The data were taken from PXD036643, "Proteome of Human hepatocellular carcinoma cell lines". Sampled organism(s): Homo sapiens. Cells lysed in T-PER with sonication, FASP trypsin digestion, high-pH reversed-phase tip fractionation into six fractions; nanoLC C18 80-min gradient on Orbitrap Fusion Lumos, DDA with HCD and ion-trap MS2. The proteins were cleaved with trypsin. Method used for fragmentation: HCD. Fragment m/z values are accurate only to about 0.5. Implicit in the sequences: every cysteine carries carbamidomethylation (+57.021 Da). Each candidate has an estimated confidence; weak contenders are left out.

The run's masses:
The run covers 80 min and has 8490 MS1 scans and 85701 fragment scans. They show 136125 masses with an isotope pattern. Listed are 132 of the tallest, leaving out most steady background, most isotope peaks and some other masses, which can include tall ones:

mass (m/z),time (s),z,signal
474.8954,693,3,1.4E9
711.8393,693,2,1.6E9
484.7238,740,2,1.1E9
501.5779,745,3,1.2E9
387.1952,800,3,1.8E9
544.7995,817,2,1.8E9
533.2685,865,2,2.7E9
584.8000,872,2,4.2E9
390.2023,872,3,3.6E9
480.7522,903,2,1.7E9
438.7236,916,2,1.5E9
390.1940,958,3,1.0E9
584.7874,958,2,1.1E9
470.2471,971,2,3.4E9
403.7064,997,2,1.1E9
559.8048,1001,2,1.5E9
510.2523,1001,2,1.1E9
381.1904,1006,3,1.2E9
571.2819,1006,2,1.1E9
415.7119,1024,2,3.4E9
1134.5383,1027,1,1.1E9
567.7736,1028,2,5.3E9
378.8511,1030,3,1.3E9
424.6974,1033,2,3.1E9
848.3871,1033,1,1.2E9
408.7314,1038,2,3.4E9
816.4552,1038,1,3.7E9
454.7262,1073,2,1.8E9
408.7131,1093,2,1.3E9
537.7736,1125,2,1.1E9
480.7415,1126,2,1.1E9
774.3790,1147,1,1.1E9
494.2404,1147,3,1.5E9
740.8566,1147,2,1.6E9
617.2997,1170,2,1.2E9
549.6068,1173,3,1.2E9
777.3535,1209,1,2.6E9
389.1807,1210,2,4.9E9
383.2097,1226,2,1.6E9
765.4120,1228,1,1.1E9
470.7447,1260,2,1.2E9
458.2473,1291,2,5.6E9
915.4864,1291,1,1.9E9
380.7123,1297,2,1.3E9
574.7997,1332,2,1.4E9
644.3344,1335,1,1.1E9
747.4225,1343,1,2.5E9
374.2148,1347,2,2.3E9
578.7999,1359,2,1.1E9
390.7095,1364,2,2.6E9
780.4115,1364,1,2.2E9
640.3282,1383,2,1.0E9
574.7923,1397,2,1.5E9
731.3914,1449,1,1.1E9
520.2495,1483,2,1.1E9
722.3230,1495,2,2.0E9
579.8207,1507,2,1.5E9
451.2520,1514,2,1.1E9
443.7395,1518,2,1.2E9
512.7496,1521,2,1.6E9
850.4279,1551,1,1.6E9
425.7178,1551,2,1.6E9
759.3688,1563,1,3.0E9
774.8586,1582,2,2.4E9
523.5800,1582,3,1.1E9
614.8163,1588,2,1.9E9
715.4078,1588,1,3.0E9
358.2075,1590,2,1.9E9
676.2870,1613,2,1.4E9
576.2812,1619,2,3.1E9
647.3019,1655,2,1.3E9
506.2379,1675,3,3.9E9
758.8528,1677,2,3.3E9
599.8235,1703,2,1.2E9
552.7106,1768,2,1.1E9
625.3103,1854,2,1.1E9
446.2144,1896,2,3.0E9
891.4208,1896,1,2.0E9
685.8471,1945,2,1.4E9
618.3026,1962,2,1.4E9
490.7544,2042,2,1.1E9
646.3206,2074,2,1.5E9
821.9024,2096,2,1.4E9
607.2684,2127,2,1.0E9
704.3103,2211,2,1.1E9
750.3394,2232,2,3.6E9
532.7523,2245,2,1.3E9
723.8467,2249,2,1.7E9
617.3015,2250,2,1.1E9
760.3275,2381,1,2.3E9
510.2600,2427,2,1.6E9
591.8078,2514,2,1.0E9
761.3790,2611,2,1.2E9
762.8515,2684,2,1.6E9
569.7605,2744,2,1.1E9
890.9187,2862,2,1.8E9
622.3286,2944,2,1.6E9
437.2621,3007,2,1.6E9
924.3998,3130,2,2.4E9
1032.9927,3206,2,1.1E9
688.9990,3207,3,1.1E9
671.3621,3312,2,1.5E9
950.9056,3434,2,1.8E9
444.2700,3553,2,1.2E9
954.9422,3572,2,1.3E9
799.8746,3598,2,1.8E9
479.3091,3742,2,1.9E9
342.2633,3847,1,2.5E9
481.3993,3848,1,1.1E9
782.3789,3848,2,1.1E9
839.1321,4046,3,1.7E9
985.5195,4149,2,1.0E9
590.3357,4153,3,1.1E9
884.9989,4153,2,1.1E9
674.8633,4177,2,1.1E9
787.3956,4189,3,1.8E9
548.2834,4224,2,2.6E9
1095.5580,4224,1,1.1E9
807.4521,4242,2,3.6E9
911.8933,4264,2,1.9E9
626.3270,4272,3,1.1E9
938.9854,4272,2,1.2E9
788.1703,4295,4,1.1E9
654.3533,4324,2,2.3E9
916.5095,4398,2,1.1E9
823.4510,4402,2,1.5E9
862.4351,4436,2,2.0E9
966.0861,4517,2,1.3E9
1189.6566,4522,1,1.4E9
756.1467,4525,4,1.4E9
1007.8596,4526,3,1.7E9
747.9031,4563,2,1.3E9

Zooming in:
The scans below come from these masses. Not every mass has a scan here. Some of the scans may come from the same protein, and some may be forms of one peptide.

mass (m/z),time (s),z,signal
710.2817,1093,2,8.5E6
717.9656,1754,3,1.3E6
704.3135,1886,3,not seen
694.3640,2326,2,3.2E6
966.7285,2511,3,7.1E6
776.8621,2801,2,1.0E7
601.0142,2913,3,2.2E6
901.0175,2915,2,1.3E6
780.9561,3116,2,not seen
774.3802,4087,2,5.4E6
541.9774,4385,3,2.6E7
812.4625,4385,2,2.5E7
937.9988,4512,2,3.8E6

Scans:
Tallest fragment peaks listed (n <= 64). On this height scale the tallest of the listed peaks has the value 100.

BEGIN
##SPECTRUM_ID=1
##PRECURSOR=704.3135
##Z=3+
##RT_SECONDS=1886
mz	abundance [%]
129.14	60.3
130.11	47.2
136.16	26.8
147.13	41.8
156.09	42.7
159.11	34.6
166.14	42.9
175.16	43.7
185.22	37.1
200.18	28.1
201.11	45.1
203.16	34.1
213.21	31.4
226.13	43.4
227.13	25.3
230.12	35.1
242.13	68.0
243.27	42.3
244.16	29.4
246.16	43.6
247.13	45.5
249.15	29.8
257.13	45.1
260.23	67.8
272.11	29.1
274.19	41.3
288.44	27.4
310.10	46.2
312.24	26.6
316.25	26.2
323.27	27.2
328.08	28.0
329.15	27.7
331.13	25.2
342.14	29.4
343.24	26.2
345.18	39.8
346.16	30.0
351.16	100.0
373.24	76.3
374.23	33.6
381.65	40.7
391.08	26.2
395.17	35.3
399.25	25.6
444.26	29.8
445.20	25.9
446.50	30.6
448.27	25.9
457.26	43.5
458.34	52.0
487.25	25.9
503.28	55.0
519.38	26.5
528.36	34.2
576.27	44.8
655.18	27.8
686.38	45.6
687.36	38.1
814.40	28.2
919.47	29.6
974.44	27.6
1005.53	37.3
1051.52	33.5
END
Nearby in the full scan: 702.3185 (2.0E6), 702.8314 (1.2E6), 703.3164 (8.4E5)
Hits: {"RGHPAGGEENMTETDAFYK selected as M+1": "99%"}
Source protein: Caspase-6 (CASP6, P55212)
Identified fragments: {"147.13": "y1", "310.10": "y2", "457.26": "y3", "974.44": "y8", "351.16": "b3", "448.27": "b4", "519.38": "b5", "260.23": "b5++", "576.27": "b6", "381.65": "b8++", "446.50": "b9++", "503.28": "b10++", "129.14": "a1", "323.27": "a3", "528.36": "y4 or b15+++", "136.16": "imm(Y)"}

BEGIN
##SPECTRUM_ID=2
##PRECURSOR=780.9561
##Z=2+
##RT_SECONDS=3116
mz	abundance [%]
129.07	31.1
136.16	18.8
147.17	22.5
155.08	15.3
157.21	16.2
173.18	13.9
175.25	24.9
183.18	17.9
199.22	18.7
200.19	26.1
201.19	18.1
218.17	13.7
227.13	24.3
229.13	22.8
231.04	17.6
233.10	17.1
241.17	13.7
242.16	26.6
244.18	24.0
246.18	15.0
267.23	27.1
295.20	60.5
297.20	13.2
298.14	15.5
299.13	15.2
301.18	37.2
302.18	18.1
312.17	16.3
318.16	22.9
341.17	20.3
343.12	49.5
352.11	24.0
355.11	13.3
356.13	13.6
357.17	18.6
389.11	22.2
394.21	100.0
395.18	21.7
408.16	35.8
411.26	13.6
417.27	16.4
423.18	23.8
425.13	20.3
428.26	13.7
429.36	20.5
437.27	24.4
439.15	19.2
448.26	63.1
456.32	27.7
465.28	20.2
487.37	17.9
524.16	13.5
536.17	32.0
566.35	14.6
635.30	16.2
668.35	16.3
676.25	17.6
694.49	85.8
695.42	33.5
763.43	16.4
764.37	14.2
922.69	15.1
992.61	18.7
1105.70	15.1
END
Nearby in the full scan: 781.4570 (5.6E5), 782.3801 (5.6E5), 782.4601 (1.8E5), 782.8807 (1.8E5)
Hits: {"LDNLLANLPPAKPGK": "99%"}
Source protein: Isoform 2 of GTPase-activating protein and VPS9 domain-containing protein 1 (GAPVD1, Q14C86-2) (or a close relative)
Identified fragments: {"147.17": "y1", "301.18": "y3", "429.36": "y4", "694.49": "y7", "992.61": "y10", "1105.70": "y11", "229.13": "b2", "343.12": "b3", "456.32": "b4", "129.07": "y1-H2O", "411.26": "y4-H2O", "428.26": "a4", "695.42": "y7 isotope"}

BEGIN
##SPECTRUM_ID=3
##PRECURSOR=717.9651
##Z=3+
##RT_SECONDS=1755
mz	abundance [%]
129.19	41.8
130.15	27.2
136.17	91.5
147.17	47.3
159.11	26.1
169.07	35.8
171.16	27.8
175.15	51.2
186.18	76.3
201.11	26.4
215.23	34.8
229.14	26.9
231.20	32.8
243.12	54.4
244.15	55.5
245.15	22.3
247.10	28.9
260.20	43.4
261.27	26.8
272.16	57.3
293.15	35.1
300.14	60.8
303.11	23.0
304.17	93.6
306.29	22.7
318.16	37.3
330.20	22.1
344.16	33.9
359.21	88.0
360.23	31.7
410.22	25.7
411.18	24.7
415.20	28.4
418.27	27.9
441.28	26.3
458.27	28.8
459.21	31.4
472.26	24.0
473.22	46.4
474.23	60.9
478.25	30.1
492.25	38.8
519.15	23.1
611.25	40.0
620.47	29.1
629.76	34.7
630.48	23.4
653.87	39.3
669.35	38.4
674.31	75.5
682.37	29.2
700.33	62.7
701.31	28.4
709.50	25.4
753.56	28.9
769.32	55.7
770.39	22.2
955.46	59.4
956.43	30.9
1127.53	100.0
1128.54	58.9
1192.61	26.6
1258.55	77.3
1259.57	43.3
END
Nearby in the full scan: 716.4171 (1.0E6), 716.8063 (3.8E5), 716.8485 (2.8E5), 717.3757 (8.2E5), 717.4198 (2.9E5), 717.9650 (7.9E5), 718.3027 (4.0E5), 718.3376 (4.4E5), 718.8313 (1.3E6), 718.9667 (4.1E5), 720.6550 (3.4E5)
Hits: {"ANYESTEVMGDGESAHDSPR": "99%"}
Source protein: Isoform 2 of GTPase-activating protein and VPS9 domain-containing protein 1 (GAPVD1, Q14C86-2) (or a close relative)
Identified fragments: {"175.15": "y1", "272.16": "y2", "359.21": "y3", "474.23": "y4", "611.25": "y5", "306.29": "y5++", "682.37": "y6", "769.32": "y7", "955.46": "y9", "1127.53": "y11", "1258.55": "y12", "629.76": "y12++", "186.18": "b2", "478.25": "b4", "169.07": "b2-NH3", "136.17": "imm(Y)", "770.39": "y7 isotope", "956.43": "y9 isotope", "1128.54": "y11 isotope", "1259.57": "y12 isotope"}

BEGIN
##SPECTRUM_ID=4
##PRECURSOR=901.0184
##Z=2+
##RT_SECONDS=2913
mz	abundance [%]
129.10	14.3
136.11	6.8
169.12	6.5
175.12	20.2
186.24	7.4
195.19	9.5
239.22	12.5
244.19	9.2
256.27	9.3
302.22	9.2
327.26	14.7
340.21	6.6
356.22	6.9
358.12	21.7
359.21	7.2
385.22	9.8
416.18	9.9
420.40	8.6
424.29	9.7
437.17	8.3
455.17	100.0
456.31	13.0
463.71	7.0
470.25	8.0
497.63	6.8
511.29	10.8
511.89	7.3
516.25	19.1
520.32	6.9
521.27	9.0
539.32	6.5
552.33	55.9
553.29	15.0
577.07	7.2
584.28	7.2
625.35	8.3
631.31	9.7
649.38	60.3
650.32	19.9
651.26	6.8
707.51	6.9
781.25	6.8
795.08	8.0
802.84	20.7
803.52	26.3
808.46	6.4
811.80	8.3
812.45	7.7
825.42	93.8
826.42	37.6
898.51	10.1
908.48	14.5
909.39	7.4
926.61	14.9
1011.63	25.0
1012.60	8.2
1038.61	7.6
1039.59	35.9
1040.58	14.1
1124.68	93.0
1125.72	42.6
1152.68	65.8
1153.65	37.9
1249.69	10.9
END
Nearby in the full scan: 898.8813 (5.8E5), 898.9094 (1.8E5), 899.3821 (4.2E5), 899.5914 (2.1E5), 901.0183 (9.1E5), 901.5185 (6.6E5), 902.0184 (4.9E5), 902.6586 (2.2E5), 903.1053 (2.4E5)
Hits: {"VRPASTGGLSLLPPPPGGK": "99%"}
Source protein: Adaptin ear-binding coat-associated protein 2 (NECAP2, Q9NVZ3)
Identified fragments: {"358.12": "y4", "455.17": "y5", "552.33": "y6", "649.38": "y7", "256.27": "b2", "424.29": "b4", "511.29": "b5", "420.40": "b9++", "926.61": "b10", "1039.59": "b11", "520.32": "b11++", "1152.68": "b12", "1249.69": "b13", "625.35": "b13++", "129.10": "y1-H2O", "186.24": "y2-H2O", "244.19": "y3-NH3", "340.21": "y4-H2O", "437.17": "y5-H2O", "631.31": "y7-H2O", "239.22": "b2-NH3", "908.48": "b10-H2O", "584.28": "a6", "898.51": "a10", "1011.63": "a11", "359.21": "y4 isotope", "456.31": "y5 isotope", "553.29": "y6 isotope", "650.32": "y7 isotope", "1040.58": "b11 isotope", "1153.65": "b12 isotope"}

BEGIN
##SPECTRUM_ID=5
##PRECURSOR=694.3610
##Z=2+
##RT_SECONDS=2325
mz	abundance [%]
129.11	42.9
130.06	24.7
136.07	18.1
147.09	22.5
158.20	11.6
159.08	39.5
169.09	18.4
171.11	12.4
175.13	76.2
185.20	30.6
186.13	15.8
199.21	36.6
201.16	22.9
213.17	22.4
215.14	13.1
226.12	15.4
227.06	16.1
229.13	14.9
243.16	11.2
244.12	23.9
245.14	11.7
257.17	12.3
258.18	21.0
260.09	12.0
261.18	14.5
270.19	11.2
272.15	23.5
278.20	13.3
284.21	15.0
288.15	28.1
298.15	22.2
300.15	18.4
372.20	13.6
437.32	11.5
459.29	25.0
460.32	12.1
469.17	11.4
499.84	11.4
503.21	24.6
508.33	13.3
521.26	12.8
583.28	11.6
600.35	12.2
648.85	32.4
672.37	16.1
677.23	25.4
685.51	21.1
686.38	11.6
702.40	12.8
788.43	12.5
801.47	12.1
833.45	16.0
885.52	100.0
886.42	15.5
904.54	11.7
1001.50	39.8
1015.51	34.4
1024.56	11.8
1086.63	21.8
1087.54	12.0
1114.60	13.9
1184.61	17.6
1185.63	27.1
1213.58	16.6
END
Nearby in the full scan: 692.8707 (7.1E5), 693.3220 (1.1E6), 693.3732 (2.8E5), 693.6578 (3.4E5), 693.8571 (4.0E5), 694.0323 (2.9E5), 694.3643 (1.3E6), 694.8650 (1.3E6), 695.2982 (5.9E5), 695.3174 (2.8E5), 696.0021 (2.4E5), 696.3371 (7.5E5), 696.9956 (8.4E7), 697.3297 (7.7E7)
Hits: {"WCRPTSLNVVR": "90%"}
Source protein: Translation initiation factor eIF2B subunit epsilon (EIF2B5, Q13144)
Identified fragments: {"175.13": "y1", "885.52": "y8", "503.21": "b3", "1015.51": "b8", "1114.60": "b9", "1213.58": "b10", "257.17": "y2-NH3", "1024.56": "y9-NH3", "1184.61": "y10-NH3", "583.28": "b4-NH3", "600.35": "y5 or b4", "788.43": "y7 or b6", "685.51": "precursor-H2O++", "886.42": "y8 isotope"}

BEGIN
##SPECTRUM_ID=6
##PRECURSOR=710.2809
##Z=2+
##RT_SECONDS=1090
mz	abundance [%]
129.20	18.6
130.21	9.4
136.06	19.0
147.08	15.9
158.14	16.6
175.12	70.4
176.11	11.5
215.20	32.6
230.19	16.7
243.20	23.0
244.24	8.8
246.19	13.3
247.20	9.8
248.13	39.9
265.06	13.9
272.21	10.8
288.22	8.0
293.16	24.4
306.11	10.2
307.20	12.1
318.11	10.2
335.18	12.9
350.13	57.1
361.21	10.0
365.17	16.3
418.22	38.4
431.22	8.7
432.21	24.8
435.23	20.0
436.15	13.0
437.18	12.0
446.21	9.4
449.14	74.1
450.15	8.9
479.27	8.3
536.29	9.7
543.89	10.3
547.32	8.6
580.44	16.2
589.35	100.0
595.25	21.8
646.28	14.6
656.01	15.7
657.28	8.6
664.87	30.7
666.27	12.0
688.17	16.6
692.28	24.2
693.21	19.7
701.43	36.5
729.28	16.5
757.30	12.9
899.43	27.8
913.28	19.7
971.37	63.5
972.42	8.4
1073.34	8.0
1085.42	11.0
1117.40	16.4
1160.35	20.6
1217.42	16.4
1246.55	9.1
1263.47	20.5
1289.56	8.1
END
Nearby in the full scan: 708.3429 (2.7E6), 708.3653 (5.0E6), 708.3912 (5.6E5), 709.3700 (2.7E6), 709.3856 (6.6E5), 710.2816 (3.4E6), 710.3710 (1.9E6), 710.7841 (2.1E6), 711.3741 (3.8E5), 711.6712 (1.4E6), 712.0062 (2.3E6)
Hits: unidentified

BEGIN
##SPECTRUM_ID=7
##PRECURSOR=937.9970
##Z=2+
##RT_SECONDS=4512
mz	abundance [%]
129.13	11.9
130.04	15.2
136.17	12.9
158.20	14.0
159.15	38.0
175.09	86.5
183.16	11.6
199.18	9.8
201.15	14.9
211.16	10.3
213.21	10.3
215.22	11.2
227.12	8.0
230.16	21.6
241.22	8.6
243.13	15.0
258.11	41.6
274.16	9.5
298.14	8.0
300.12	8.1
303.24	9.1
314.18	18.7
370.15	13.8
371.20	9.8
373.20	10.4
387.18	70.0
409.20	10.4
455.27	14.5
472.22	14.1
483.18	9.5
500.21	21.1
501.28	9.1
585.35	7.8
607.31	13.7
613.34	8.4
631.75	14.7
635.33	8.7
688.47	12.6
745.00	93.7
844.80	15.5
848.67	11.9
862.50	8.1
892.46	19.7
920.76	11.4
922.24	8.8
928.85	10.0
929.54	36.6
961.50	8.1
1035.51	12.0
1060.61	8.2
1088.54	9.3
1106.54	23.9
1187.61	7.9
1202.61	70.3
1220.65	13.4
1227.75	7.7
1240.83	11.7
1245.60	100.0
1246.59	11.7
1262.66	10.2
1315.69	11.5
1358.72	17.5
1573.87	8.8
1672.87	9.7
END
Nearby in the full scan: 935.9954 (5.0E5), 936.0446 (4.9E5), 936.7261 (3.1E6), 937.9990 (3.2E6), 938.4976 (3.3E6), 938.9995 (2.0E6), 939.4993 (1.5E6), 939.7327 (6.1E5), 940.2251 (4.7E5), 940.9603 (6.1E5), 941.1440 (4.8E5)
Hits: no confident match

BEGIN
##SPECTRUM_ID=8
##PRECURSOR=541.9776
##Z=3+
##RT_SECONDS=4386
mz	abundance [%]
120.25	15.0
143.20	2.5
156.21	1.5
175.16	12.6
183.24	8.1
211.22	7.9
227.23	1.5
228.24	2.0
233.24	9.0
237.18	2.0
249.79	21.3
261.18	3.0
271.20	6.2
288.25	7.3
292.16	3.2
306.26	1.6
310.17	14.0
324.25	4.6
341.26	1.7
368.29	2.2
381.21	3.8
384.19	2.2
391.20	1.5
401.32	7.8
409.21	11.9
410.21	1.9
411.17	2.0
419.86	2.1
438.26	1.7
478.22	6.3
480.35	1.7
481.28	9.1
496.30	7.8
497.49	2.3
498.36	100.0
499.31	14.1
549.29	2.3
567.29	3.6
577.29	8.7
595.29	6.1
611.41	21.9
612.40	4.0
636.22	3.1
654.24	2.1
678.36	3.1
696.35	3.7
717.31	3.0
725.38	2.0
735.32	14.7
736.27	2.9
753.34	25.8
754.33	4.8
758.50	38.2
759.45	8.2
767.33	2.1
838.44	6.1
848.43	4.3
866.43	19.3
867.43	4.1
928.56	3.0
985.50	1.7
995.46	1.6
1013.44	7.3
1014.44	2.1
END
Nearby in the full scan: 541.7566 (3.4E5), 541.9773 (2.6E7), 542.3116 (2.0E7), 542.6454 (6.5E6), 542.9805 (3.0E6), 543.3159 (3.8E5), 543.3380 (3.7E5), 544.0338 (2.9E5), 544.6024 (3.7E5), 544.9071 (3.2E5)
Hits: {"GDHVSVTGIFLPILR": "99%"}
Source protein: DNA replication licensing factor MCM7 (MCM7, P33993)
Identified fragments: {"175.16": "y1", "288.25": "y2", "401.32": "y3", "498.36": "y4", "249.79": "y4++", "611.41": "y5", "758.50": "y6", "928.56": "y8", "310.17": "b3", "409.21": "b4", "496.30": "b5", "595.29": "b6", "696.35": "b7", "753.34": "b8", "866.43": "b9", "1013.44": "b10", "271.20": "y2-NH3", "481.28": "y4-NH3", "292.16": "b3-H2O", "478.22": "b5-H2O", "577.29": "b6-H2O", "678.36": "b7-H2O", "735.32": "b8-H2O", "848.43": "b9-H2O", "381.21": "a4", "567.29": "a6", "120.25": "imm(F)", "410.21": "b4 isotope", "497.49": "b5 isotope", "499.31": "y4 isotope", "736.27": "b8-H2O isotope", "754.33": "b8 isotope", "759.45": "y6 isotope", "867.43": "b9 isotope", "1014.44": "b10 isotope"}

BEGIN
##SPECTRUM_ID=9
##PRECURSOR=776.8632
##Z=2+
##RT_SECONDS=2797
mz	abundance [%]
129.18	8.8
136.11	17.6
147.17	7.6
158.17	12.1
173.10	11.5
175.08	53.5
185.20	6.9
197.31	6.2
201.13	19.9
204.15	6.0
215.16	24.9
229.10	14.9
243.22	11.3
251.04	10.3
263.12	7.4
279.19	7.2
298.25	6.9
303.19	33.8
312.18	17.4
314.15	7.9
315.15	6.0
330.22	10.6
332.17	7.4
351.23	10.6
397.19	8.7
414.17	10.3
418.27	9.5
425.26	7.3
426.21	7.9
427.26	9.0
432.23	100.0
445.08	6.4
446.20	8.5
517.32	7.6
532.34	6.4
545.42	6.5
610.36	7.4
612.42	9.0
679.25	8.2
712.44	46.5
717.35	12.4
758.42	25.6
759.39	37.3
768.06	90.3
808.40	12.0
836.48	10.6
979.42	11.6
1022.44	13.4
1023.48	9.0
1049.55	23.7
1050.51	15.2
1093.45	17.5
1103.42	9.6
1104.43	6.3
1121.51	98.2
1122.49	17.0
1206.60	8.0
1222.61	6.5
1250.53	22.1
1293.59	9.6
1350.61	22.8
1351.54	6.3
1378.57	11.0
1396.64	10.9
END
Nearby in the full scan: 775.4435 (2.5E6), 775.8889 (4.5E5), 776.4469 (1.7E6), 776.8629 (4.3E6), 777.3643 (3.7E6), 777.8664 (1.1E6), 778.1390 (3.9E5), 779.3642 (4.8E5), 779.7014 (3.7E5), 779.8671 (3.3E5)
Hits: {"ELSLAGNELGDEGAR and a sodium ion in place of a proton (+21.982 Da), position not fixed by the fragments": "90%"}
Source protein: Ribonuclease inhibitor (RNH1, P13489)
Identified fragments: {"175.08": "y1", "303.19": "y3", "432.23": "y4", "717.35": "y7", "612.42": "y12++", "712.44": "y14++", "243.22": "b2", "330.22": "b3", "836.48": "b8", "1121.51": "b11", "1250.53": "b12", "1378.57": "b14", "158.17": "y1-NH3", "229.10": "y2-NH3", "414.17": "y4-H2O", "1022.44": "y10-NH3", "1093.45": "y11-NH3", "1206.60": "y12-NH3", "1293.59": "y13-NH3", "312.18": "b3-H2O", "425.26": "b4-H2O", "1103.42": "b11-H2O", "215.16": "a2", "808.40": "a8", "1222.61": "a12", "1350.61": "a14", "768.06": "precursor-H2O++", "1023.48": "y10-NH3 isotope", "1122.49": "b11 isotope"}

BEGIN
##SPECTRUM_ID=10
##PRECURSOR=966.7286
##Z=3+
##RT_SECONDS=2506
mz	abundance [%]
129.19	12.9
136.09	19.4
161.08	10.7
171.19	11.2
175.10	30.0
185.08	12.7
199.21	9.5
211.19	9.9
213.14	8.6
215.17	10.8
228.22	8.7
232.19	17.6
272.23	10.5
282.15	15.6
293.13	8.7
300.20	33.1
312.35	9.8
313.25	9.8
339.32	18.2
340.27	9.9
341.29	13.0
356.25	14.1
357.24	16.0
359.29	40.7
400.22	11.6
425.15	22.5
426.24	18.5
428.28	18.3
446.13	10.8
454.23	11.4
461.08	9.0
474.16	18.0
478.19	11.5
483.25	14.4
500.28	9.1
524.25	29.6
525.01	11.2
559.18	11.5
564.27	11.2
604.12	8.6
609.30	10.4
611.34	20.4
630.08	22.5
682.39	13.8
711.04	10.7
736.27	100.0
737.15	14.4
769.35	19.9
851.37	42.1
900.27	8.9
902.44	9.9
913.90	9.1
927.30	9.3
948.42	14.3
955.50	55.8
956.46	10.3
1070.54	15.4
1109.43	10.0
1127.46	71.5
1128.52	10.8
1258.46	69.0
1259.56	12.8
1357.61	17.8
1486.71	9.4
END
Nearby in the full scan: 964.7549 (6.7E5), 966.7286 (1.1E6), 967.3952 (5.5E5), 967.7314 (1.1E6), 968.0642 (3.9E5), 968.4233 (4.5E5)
Relative to scan 3, this peptide measures about 746.29 Da heavier. The peaks in common include scan 3's y3, y4, y5, y6, y7, y9, y11 and y12.
Hits: {"TSPSDGAMANYESTEVMGDGESAHDSPR": "99%"}
Source protein: Isoform 2 of GTPase-activating protein and VPS9 domain-containing protein 1 (GAPVD1, Q14C86-2) (or a close relative)
Identified fragments: {"175.10": "y1", "272.23": "y2", "359.29": "y3", "474.16": "y4", "611.34": "y5", "682.39": "y6", "769.35": "y7", "955.50": "y9", "478.19": "y9++", "1070.54": "y10", "1127.46": "y11", "564.27": "y11++", "1258.46": "y12", "1357.61": "y13", "1486.71": "y14", "559.18": "y16+++", "902.44": "y17++", "341.29": "y3-H2O", "161.08": "a2", "1109.43": "y11-H2O or b22++", "136.09": "imm(Y)", "956.46": "y9 isotope", "1128.52": "y11 isotope", "1259.56": "y12 isotope"}

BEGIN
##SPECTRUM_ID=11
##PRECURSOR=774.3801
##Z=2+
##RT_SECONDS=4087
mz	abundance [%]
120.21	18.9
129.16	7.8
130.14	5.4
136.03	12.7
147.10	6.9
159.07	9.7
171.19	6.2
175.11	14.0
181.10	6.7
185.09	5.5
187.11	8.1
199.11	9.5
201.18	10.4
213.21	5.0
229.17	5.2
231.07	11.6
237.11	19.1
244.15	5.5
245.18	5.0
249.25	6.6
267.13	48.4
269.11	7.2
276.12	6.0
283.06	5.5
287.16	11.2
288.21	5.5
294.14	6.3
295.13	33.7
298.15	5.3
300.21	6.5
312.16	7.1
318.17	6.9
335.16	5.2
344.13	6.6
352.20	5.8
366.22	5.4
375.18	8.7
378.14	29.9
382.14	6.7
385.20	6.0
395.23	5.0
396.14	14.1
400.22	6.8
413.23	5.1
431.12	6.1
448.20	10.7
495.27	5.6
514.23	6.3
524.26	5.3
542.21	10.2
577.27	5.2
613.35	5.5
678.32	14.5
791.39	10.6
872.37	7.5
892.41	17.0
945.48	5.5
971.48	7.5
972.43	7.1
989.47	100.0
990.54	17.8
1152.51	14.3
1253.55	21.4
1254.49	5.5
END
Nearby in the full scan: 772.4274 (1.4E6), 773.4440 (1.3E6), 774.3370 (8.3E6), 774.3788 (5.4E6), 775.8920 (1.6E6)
Hits: {"FFTYPTLTEICR": "99%"}
Source protein: Importin-11 (IPO11, Q9UI26)
Identified fragments: {"175.11": "y1", "335.16": "y2", "448.20": "y3", "577.27": "y4", "678.32": "y5", "791.39": "y6", "892.41": "y7", "989.47": "y8", "495.27": "y8++", "1152.51": "y9", "1253.55": "y10", "295.13": "b2", "396.14": "b3", "318.17": "y2-NH3", "431.12": "y3-NH3", "378.14": "b3-H2O", "542.21": "b4-NH3", "267.13": "a2", "136.03": "imm(Y)", "990.54": "y8 isotope", "1254.49": "y10 isotope"}

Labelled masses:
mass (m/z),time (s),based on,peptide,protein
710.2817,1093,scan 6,unknown,-
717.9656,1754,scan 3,ANYESTEVMGDGESAHDSPR,GAPVD1 (or a close relative)
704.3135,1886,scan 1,RGHPAGGEENMTETDAFYK selected as M+1,CASP6
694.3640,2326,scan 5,WCRPTSLNVVR,EIF2B5
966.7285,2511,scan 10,TSPSDGAMANYESTEVMGDGESAHDSPR,GAPVD1 (or a close relative)
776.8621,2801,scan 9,ELSLAGNELGDEGAR with a sodium ion in place of a proton (+21.982 Da); the site is not settled,RNH1
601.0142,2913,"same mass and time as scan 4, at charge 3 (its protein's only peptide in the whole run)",VRPASTGGLSLLPPPPGGK,NECAP2 (rests on one peptide)
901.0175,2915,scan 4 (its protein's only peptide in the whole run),VRPASTGGLSLLPPPPGGK,NECAP2 (rests on one peptide)
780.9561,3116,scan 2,LDNLLANLPPAKPGK,GAPVD1 (or a close relative)
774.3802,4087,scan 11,FFTYPTLTEICR,IPO11
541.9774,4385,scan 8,GDHVSVTGIFLPILR,MCM7
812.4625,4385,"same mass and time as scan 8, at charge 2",GDHVSVTGIFLPILR,MCM7
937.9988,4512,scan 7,unknown,-

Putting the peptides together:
- Scans 2, 3 and 10: 3 peptides of Isoform 2 of GTPase-activating protein and VPS9 domain-containing protein 1 (GAPVD1, Q14C86-2). These scans cover residues 437-451 and 1043-1070 of its 1460 residues. Each could also come from a close relative.